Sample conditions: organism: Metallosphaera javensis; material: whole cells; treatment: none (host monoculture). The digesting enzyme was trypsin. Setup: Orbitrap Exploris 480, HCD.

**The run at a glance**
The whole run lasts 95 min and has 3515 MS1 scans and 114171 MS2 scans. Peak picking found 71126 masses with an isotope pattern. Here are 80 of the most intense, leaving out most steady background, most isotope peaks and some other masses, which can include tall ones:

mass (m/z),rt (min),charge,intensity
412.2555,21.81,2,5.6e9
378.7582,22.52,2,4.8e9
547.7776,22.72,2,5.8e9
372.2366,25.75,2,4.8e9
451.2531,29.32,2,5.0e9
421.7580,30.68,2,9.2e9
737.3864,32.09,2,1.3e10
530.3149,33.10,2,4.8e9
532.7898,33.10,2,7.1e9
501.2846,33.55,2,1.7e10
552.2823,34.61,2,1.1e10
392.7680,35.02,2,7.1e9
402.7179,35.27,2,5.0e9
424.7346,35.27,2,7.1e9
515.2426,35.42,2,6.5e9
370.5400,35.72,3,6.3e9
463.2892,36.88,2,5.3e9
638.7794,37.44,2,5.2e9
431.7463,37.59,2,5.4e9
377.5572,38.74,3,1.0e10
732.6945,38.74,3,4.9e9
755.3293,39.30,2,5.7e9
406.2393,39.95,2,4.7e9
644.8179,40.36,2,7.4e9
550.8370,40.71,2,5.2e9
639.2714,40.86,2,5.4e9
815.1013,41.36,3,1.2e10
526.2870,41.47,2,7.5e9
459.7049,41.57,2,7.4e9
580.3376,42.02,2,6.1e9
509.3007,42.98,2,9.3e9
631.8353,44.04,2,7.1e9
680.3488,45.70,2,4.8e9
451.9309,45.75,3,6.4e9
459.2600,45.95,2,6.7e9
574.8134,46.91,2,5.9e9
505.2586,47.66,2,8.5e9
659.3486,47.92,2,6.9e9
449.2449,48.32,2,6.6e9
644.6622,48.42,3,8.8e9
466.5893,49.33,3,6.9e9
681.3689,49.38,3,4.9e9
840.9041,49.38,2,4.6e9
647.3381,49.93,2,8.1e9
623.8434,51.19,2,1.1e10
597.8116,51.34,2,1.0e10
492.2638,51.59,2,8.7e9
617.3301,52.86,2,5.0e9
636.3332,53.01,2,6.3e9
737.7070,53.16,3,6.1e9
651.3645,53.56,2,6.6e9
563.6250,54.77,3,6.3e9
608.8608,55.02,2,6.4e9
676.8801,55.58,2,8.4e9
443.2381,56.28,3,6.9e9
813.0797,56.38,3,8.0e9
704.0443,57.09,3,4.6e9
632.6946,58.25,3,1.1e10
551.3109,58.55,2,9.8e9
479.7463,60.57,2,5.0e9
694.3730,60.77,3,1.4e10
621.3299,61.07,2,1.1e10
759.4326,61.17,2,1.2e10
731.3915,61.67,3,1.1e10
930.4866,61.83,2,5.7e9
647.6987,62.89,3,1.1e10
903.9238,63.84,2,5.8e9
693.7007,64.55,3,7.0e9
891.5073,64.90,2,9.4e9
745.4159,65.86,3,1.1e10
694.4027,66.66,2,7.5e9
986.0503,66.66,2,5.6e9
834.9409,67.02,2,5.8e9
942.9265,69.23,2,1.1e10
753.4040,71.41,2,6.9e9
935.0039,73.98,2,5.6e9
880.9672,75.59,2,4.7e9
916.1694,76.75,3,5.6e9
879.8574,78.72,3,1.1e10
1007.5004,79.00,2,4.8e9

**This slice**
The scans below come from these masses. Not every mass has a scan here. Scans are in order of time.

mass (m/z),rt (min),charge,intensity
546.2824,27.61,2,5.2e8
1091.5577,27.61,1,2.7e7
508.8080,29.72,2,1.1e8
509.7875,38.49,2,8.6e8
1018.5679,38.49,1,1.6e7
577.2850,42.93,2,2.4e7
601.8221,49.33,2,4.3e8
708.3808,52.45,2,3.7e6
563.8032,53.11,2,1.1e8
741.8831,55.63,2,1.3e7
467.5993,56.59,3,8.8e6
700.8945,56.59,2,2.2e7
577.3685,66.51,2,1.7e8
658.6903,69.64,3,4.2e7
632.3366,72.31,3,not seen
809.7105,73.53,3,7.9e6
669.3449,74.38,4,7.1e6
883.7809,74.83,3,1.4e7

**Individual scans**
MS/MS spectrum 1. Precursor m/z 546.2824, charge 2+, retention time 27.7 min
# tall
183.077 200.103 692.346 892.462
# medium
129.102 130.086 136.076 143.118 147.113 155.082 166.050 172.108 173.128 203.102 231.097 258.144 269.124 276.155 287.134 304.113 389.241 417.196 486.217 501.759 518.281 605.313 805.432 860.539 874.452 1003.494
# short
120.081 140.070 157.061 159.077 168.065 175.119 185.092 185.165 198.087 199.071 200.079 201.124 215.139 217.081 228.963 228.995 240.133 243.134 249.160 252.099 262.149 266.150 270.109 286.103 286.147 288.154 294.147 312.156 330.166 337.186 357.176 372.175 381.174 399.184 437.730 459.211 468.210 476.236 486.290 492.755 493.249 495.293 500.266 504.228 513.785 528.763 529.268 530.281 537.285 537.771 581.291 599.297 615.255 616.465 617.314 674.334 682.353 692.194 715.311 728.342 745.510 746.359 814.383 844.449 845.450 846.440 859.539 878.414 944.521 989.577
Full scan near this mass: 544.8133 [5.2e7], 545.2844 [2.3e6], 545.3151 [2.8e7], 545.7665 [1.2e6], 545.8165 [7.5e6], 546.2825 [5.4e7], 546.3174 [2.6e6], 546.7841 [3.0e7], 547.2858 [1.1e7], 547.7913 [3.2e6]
Rank 1: AQSLSSELEK (99%)
Assigned peaks: 147.113 (y1), 276.155 (y2), 389.241 (y3), 518.281 (y4), 605.313 (y5), 692.346 (y6), 805.432 (y7), 892.462 (y8), 200.103 (b2), 287.134 (b3), 129.102 (y1-H2O), 130.086 (y1-NH3), 258.144 (y2-H2O), 500.266 (y4-H2O), 674.334 (y6-H2O), 874.452 (y8-H2O), 437.730 (y8-H2O^2), 1003.494 (y9-NH3), 501.759 (y9-H2O^2), 183.077 (b2-NH3), 269.124 (b3-H2O), 270.109 (b3-NH3), 172.108 (a2), 537.771 (precursor-NH3^2), 173.128 (internal SL-CO), 199.071 (internal SE-H2O), 201.124 (internal SL), 215.139 (internal EL-CO), 217.081 (internal SE), 243.134 (internal EL), 286.103 (internal SSE-H2O), 288.154 (internal SLS), 304.113 (internal SSE), 312.156 (internal SEL-H2O), 330.166 (internal SEL), 372.175 (internal ELE), 417.196 (internal LSSE), 459.211 (internal SELE)

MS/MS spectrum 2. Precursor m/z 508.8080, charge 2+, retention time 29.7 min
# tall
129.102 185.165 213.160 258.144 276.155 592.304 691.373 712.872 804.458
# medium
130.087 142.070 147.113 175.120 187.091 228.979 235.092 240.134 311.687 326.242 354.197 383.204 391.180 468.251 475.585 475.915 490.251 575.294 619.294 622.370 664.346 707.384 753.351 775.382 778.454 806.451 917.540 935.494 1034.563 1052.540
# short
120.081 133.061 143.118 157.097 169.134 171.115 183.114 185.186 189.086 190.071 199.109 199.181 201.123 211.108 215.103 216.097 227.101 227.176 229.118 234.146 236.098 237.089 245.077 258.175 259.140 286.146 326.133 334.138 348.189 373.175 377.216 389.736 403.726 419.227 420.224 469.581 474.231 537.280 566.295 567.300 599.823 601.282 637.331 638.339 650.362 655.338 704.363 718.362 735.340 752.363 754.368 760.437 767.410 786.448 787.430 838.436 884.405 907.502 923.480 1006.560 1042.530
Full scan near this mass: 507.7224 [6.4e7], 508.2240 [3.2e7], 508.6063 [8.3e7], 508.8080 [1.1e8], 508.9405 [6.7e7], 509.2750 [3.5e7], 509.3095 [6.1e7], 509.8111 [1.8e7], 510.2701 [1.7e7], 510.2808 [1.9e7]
Rank 1: VILVTNTTR (90%)
Assigned peaks: 175.120 (y1), 377.216 (y3), 592.304 (y5), 691.373 (y6), 804.458 (y7), 917.540 (y8), 213.160 (b2), 326.242 (b3), 259.140 (y2-NH3), 474.231 (y4-NH3), 786.448 (y7-H2O), 787.430 (y7-NH3), 185.165 (a2), 183.114 (internal VT-H2O), 199.181 (internal IL-CO), 201.123 (internal VT), 216.097 (internal TN), 227.176 (internal IL)
Probably mixed in: MMDAFANSK (2+), giving 147.113 (y1), 234.146 (y2), 348.189 (y3), 419.227 (y4), 566.295 (y5), 637.331 (y6)

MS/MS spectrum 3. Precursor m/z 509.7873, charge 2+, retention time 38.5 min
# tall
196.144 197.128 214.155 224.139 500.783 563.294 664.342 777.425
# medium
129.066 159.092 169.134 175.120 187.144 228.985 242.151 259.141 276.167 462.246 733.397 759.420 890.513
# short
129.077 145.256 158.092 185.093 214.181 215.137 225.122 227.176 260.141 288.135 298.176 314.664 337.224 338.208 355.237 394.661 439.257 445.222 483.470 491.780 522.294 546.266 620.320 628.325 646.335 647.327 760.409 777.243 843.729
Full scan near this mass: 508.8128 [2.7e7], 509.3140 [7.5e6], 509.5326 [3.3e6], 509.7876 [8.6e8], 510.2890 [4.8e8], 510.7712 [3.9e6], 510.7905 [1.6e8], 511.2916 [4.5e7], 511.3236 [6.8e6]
Rank 1: QILTTWTR (99%)
Assigned peaks: 175.120 (y1), 276.167 (y2), 462.246 (y3), 563.294 (y4), 664.342 (y5), 777.425 (y6), 890.513 (y7), 242.151 (b2), 355.237 (b3), 158.092 (y1-NH3), 259.141 (y2-NH3), 445.222 (y3-NH3), 546.266 (y4-NH3), 646.335 (y5-H2O), 759.420 (y6-H2O), 224.139 (b2-H2O), 225.122 (b2-NH3), 337.224 (b3-H2O), 338.208 (b3-NH3), 439.257 (b4-NH3), 214.155 (a2), 500.783 (precursor-H2O^2), 187.144 (internal LT-CO), 197.128 (internal LT-H2O), 215.137 (internal LT), 227.176 (internal IL), 260.141 (internal TW-CO), 288.135 (internal TW), 159.092 (immonium W)

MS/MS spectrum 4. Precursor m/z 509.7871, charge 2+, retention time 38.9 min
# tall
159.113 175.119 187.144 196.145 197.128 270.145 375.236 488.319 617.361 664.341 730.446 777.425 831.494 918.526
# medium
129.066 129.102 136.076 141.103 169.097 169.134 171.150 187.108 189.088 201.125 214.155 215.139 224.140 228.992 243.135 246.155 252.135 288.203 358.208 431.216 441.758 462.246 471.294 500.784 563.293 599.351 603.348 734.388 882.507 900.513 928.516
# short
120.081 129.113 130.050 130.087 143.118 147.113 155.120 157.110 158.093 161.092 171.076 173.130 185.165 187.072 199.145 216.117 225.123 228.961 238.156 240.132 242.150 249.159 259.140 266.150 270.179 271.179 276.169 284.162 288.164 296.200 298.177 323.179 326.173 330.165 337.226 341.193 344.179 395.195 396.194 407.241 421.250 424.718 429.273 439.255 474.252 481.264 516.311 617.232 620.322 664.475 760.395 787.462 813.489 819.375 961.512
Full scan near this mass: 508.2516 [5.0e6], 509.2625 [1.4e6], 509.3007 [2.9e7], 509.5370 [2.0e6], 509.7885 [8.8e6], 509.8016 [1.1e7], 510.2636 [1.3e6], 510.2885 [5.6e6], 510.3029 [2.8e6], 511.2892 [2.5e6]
The same precursor as scan 3 and at about the same time. Shared peaks include that scan's b2, y1, y2, y3, y4, y5 and y6.
Rank 1: QILTTWTR (99%)
Assigned peaks: 175.119 (y1), 276.169 (y2), 462.246 (y3), 563.293 (y4), 664.341 (y5), 777.425 (y6), 242.150 (b2), 157.110 (y1-H2O), 158.093 (y1-NH3), 259.140 (y2-NH3), 760.395 (y6-NH3), 224.140 (b2-H2O), 225.123 (b2-NH3), 337.226 (b3-H2O), 439.255 (b4-NH3), 214.155 (a2), 500.784 (precursor-H2O^2), 129.113 (immonium R)

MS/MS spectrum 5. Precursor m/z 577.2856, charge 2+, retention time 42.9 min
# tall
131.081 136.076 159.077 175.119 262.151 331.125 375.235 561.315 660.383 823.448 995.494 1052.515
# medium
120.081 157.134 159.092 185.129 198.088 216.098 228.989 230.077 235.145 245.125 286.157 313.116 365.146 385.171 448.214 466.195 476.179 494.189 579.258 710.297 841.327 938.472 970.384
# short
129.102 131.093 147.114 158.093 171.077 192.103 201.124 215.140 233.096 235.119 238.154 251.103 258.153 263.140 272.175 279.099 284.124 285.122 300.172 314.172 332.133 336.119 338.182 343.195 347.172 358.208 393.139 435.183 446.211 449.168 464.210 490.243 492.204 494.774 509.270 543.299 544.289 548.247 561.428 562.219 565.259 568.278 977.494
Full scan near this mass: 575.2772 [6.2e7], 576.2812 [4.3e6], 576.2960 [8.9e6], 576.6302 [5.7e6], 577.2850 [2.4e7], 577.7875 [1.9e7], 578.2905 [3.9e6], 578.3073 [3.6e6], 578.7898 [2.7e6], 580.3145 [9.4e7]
Rank 1: TGGDYVWISR (85%) or TGGDYVWLSR (15%)
The sequence fits with Ile and with Leu.
Assigned peaks, assuming the first: 175.119 (y1), 262.151 (y2), 375.235 (y3), 561.315 (y4), 660.383 (y5), 823.448 (y6), 938.472 (y7), 995.494 (y8), 1052.515 (y9), 159.077 (b2), 216.098 (b3), 331.125 (b4), 494.189 (b5), 158.093 (y1-NH3), 245.125 (y2-NH3), 358.208 (y3-NH3), 543.299 (y4-H2O), 544.289 (y4-NH3), 198.088 (b3-H2O), 313.116 (b4-H2O), 476.179 (b5-H2O), 131.081 (a2), 466.195 (a5), 568.278 (precursor-H2O^2), 201.124 (internal IS), 230.077 (internal GGD), 235.145 (internal YV-CO), 251.103 (internal DY-CO), 263.140 (internal YV), 272.175 (internal WI-CO), 279.099 (internal DY), 286.157 (internal VW), 300.172 (internal WI), 336.119 (internal GDY), 393.139 (internal GGDY), 136.076 (immonium Y), 159.092 (immonium W)

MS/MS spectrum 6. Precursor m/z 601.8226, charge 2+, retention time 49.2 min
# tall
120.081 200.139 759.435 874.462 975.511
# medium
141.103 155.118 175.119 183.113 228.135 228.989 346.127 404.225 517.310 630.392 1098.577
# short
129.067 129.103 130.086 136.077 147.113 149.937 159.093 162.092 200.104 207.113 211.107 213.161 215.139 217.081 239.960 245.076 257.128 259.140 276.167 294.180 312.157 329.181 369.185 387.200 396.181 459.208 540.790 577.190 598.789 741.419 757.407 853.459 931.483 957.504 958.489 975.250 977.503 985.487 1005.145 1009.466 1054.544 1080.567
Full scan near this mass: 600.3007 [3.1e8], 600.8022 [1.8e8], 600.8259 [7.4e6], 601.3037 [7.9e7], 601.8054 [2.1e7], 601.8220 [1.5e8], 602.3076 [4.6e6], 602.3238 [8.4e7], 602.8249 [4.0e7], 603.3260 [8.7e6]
Rank 1: NITEDILQTR (80%) or NITDEILQTR (15%)
The order of two neighbouring residues is in doubt.
Assigned peaks, assuming the first: 175.119 (y1), 276.167 (y2), 404.225 (y3), 517.310 (y4), 630.392 (y5), 874.462 (y7), 975.511 (y8), 228.135 (b2), 329.181 (b3), 259.140 (y2-NH3), 387.200 (y3-NH3), 957.504 (y8-H2O), 958.489 (y8-NH3), 211.107 (b2-NH3), 312.157 (b3-NH3), 200.139 (a2), 215.139 (internal IT), 217.081 (internal ED-CO), 245.076 (internal ED), 346.127 (internal TED), 459.208 (internal ITED)

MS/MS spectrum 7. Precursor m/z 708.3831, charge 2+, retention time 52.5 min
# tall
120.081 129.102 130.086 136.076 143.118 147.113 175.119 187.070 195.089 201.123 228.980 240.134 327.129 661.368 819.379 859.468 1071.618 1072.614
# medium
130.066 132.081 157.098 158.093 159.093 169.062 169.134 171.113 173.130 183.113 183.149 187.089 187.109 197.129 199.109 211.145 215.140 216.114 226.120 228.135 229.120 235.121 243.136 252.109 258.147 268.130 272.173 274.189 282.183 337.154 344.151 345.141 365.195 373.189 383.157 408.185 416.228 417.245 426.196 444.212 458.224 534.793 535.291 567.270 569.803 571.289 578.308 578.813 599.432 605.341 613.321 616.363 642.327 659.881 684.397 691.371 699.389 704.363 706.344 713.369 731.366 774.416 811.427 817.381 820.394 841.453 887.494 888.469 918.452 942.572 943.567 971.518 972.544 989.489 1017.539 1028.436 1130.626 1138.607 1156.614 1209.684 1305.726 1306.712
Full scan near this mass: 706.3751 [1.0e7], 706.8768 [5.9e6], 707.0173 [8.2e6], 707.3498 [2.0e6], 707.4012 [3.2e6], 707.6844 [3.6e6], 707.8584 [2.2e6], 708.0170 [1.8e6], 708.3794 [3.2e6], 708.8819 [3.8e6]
Rank 1: EGVSAIPTPFGAAAK (90%)
Assigned peaks: 147.113 (y1), 417.245 (y5), 661.368 (y7), 859.468 (y9), 972.544 (y10), 1130.626 (y12), 187.070 (b2), 444.212 (b5), 129.102 (y1-H2O), 130.086 (y1-NH3), 201.123 (y2-NH3), 841.453 (y9-H2O), 169.062 (b2-H2O), 268.130 (b3-H2O), 426.196 (b5-H2O), 258.147 (a3), 282.183 (internal AIP), 373.189 (internal PFGA), 571.289 (internal PTPFGA), 120.081 (immonium F)

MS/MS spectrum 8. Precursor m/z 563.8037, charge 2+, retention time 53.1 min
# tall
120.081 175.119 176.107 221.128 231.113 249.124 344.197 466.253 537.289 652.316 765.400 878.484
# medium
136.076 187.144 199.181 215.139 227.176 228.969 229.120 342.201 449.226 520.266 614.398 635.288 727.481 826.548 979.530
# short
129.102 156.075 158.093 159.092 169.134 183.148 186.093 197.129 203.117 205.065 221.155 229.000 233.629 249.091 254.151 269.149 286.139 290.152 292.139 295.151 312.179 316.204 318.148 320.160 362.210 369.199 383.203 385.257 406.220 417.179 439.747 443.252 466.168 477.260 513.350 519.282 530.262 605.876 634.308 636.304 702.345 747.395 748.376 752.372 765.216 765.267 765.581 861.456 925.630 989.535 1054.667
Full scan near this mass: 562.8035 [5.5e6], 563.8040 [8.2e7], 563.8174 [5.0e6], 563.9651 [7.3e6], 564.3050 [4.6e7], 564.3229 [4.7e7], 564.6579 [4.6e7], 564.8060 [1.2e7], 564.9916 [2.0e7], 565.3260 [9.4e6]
Rank 1: FTIIDAPGHR (99%)
Assigned peaks: 175.119 (y1), 312.179 (y2), 369.199 (y3), 466.253 (y4), 537.289 (y5), 269.149 (y5^2), 652.316 (y6), 765.400 (y7), 383.203 (y7^2), 878.484 (y8), 439.747 (y8^2), 979.530 (y9), 249.124 (b2), 362.210 (b3), 158.093 (y1-NH3), 295.151 (y2-NH3), 449.226 (y4-NH3), 520.266 (y5-NH3), 634.308 (y6-H2O), 635.288 (y6-NH3), 318.148 (y6-NH3^2), 747.395 (y7-H2O), 748.376 (y7-NH3), 861.456 (y8-NH3), 231.113 (b2-H2O), 344.197 (b3-H2O), 221.128 (a2), 187.144 (internal TI-CO), 197.129 (internal TI-H2O), 199.181 (internal II-CO), 215.139 (internal TI), 227.176 (internal II), 229.120 (internal ID), 292.139 (internal PGH), 342.201 (internal IID), 443.252 (internal TIID), 120.081 (immonium F)

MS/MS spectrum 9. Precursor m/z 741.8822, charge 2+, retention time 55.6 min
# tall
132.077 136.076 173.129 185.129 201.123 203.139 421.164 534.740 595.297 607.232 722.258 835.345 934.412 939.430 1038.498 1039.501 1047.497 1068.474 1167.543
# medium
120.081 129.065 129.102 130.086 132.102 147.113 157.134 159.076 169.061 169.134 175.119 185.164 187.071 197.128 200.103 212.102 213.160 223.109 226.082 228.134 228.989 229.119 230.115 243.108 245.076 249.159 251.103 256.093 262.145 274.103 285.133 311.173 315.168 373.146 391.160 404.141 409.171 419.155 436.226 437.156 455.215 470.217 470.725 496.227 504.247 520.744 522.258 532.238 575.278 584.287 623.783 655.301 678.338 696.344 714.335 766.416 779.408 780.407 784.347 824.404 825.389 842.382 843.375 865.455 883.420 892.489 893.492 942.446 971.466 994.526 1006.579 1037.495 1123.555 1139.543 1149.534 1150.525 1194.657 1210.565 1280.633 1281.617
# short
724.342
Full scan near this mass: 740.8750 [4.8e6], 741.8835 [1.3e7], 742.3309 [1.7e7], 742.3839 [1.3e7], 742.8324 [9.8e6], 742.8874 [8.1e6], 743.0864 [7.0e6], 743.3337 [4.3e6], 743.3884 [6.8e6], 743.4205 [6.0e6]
Rank 1: FHPNVTQDEVIAL (99%)
Assigned peaks: 132.102 (y1), 203.139 (y2), 285.133 (b2), 496.227 (b4), 595.297 (b5), 696.344 (b6), 824.404 (b7), 939.430 (b8), 470.217 (b8^2), 1068.474 (b9), 534.740 (b9^2), 1167.543 (b10), 1280.633 (b11), 185.129 (y2-H2O), 678.338 (b6-H2O), 1149.534 (b10-H2O), 1150.525 (b10-NH3), 1139.543 (a10), 311.173 (internal PNV), 315.168 (internal NVT), 655.301 (internal PNVTQD), 120.081 (immonium F)

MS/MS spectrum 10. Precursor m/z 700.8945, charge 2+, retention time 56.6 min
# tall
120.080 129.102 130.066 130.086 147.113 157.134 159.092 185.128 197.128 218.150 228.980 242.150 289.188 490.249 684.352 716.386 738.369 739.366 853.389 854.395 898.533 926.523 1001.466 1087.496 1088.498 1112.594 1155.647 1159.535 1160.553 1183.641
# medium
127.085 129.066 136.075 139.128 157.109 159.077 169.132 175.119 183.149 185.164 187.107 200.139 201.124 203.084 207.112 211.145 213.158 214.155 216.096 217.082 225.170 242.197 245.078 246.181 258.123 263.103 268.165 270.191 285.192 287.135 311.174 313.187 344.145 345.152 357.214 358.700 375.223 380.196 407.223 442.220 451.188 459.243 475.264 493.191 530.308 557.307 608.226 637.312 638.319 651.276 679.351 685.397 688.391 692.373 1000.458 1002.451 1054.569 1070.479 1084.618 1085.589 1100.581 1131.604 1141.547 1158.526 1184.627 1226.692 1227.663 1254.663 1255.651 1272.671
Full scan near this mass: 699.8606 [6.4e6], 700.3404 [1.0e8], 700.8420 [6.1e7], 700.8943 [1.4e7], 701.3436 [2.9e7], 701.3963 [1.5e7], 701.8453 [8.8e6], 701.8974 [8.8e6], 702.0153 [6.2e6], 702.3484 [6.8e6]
Rank 1: RIPYWPIWAAK (99%)
Assigned peaks: 147.113 (y1), 218.150 (y2), 289.188 (y3), 475.264 (y4), 685.397 (y6), 1131.604 (y9), 270.191 (b2), 530.308 (b4), 716.386 (b5), 358.700 (b5^2), 407.223 (b6^2), 926.523 (b7), 1112.594 (b8), 1183.641 (b9), 1254.663 (b10), 129.102 (y1-H2O), 130.086 (y1-NH3), 200.139 (y2-H2O), 201.124 (y2-NH3), 1227.663 (y10-NH3), 242.197 (a2), 688.391 (a5), 898.533 (a7), 1155.647 (a9), 692.373 (precursor-NH3^2), 136.075 (immonium Y), 159.092 (immonium W)

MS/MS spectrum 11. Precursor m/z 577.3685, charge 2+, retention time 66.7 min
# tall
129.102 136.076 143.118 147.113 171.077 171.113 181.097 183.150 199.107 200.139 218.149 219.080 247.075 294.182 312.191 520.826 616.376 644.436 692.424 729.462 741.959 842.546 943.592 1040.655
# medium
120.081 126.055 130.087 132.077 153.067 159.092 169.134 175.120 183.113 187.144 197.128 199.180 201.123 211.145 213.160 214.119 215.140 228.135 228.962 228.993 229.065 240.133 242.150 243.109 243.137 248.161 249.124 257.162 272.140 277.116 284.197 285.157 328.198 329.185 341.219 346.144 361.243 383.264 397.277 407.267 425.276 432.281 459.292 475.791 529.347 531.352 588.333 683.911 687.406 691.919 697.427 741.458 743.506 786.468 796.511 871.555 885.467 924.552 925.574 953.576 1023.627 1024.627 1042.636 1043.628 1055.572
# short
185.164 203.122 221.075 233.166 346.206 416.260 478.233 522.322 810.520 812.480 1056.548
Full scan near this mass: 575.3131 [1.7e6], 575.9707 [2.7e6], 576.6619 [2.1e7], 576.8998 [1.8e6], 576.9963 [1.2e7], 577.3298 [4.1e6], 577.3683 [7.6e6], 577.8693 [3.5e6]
Rank 1: IPTIISLIQR (99%)
Assigned peaks: 175.120 (y1), 416.260 (y3), 529.347 (y4), 616.376 (y5), 729.462 (y6), 842.546 (y7), 943.592 (y8), 1040.655 (y9), 520.826 (y9^2), 211.145 (b2), 312.191 (b3), 425.276 (b4), 925.574 (y8-H2O), 1023.627 (y9-NH3), 294.182 (b3-H2O), 407.267 (b4-H2O), 183.150 (a2), 284.197 (a3)

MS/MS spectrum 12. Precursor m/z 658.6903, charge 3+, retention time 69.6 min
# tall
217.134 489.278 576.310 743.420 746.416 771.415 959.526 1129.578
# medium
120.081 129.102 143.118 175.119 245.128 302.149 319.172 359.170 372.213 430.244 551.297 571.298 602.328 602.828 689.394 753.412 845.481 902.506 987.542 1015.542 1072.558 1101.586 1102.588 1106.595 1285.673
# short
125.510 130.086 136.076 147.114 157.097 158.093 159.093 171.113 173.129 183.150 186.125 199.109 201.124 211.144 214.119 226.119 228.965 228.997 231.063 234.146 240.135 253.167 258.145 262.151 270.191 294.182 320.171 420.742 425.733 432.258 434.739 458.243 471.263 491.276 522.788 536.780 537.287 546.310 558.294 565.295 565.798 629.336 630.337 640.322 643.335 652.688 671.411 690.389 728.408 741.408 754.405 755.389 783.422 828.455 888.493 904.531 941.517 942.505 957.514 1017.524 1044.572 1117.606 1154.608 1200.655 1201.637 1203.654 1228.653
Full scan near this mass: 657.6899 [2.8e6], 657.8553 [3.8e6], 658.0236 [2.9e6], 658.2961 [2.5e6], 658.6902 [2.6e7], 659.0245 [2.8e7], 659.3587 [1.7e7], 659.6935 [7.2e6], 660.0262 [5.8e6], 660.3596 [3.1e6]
Rank 1: LRWDSLPFGGVGLSGIGSR (99%)
Assigned peaks: 175.119 (y1), 262.151 (y2), 319.172 (y3), 432.258 (y4), 489.278 (y5), 576.310 (y6), 689.394 (y7), 746.416 (y8), 845.481 (y9), 902.506 (y10), 959.526 (y11), 1106.595 (y12), 1203.654 (y13), 602.328 (y13^2), 270.191 (b2), 571.298 (b4), 771.415 (b6), 434.739 (b7^2), 1015.542 (b8), 1072.558 (b9), 536.780 (b9^2), 1129.578 (b10), 565.295 (b10^2), 1228.653 (b11), 1285.673 (b12), 643.335 (b12^2), 828.455 (b16^2), 158.093 (y1-NH3), 302.149 (y3-NH3), 471.263 (y5-H2O), 558.294 (y6-H2O), 728.408 (y8-H2O), 941.517 (y11-H2O), 942.505 (y11-NH3), 253.167 (b2-NH3), 640.322 (b5-H2O), 753.412 (b6-H2O), 425.733 (b7-H2O^2), 743.420 (a6), 987.542 (a8), 1101.586 (a10), 1200.655 (a11), 652.688 (precursor-H2O^3), 129.102 (internal GV-CO), 143.118 (internal GL-CO), 157.097 (internal GV), 171.113 (internal GL), 173.129 (internal SL-CO), 183.150 (internal LP-CO), 201.124 (internal SL), 211.144 (internal LP), 214.119 (internal GGV), 217.134 (internal PF-CO), 240.135 (internal GLS-H2O), 245.128 (internal PF), 258.145 (internal GLS), 359.170 (internal PFGG), 458.243 (internal PFGGV), 120.081 (immonium F), 159.093 (immonium W), 565.798 (b10^2 M+1), 602.828 (y13^2 M+1), 1102.588 (a10 M+1)

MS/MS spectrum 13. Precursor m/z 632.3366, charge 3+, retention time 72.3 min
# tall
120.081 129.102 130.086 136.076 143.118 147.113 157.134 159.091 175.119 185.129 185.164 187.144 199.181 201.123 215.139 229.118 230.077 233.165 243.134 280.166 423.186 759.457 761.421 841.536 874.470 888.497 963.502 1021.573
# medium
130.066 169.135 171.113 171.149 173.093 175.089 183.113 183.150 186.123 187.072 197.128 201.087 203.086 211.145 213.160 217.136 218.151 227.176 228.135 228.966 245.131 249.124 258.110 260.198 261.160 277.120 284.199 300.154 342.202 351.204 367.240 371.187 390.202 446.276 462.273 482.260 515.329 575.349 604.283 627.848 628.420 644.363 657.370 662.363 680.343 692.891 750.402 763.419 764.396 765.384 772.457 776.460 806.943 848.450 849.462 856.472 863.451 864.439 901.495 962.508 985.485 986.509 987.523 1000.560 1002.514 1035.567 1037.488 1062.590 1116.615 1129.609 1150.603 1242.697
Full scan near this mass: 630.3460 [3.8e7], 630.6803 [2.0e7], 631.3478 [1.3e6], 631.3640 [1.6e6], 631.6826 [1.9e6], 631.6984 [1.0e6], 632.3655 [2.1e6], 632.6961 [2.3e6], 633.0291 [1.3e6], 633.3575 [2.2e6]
Rank 1: none found

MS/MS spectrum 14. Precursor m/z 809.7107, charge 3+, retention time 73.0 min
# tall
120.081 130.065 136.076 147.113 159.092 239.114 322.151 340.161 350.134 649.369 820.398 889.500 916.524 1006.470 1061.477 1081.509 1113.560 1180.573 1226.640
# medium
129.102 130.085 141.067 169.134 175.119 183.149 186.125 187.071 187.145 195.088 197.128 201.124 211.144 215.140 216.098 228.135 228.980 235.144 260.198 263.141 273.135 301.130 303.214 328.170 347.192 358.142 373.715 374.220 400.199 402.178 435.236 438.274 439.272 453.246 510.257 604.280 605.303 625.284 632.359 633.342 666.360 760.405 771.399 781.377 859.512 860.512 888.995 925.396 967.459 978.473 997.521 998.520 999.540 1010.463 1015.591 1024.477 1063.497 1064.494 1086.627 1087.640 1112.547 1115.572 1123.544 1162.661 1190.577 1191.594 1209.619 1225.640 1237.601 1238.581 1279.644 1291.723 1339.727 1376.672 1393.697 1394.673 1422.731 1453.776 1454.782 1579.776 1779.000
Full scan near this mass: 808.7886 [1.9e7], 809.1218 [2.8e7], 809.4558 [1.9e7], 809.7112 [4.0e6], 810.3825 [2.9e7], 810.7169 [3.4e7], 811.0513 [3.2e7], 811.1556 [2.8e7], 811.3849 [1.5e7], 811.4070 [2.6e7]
Rank 1: none found
Several fragments fit a peptide of similar m/z: RADYVTNWWNVVNWDYAEK (3+), giving 147.113 (y1), 347.192 (y3), 510.257 (y4), 605.303 (b5), 625.284 (y5), 820.398 (b7), 1006.470 (b8), 1024.477 (y8), 1123.544 (y9)

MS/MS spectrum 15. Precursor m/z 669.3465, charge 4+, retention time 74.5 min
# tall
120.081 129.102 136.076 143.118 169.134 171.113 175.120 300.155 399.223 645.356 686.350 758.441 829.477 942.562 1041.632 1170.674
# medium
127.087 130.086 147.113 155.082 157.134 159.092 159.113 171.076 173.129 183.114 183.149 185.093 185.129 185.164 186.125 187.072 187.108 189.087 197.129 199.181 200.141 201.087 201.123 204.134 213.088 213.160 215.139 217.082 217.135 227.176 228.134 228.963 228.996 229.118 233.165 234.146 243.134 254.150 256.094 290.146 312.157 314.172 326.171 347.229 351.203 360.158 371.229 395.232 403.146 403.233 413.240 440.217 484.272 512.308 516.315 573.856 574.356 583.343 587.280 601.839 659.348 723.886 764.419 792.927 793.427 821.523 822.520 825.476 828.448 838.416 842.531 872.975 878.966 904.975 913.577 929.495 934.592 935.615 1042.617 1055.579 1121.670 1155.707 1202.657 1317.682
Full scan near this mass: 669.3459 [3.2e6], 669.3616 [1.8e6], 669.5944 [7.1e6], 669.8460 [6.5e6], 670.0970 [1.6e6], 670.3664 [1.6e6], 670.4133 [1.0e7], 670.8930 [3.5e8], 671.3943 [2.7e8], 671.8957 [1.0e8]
Rank 1: not identified

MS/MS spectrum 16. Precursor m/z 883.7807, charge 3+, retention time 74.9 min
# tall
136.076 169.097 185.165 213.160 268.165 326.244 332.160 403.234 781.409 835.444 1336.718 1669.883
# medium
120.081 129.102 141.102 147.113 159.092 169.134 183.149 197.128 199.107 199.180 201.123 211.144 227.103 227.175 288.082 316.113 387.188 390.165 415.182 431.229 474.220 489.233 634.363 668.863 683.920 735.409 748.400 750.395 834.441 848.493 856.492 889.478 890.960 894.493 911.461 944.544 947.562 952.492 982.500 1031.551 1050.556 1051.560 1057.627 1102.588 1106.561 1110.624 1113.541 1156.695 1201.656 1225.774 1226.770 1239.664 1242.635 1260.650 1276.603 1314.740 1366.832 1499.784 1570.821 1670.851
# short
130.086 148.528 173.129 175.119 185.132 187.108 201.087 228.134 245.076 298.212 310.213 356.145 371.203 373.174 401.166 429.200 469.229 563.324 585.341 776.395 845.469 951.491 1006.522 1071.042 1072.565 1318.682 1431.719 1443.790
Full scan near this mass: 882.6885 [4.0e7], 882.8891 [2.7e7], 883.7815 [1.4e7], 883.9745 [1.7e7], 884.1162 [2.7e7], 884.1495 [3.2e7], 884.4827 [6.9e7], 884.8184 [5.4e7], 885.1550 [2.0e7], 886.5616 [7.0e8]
Rank 1: KWIIESLSDSTIYMAYYTLSHK (70%) or KWIIESLSDSTIYMAYYTISHK (20%)
The sequence fits with Ile and with Leu.
Assigned peaks, assuming the first: 147.113 (y1), 371.203 (y3), 585.341 (y5), 748.400 (y6), 911.461 (y7), 982.500 (y8), 1113.541 (y9), 1276.603 (y10), 1072.565 (b9), 1260.650 (b11), 129.102 (y1-H2O), 130.086 (y1-NH3), 1242.635 (b11-H2O), 136.076 (immonium Y), 159.092 (immonium W)

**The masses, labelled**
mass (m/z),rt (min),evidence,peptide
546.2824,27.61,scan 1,AQSLSSELEK
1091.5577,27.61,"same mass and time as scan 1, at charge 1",AQSLSSELEK
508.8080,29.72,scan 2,VILVTNTTR
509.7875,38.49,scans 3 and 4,QILTTWTR
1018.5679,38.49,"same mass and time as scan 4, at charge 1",QILTTWTR
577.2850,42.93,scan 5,TGGDYVWISR
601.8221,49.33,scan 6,NITEDILQTR (uncertain)
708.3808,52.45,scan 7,EGVSAIPTPFGAAAK
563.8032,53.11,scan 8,FTIIDAPGHR
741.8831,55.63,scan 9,FHPNVTQDEVIAL
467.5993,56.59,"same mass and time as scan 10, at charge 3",RIPYWPIWAAK
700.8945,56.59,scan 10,RIPYWPIWAAK
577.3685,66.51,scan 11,IPTIISLIQR
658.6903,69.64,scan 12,LRWDSLPFGGVGLSGIGSR
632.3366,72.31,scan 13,unknown
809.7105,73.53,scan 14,unknown
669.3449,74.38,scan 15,unknown
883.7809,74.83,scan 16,KWIIESLSDSTIYMAYYTLSHK (I or L uncertain)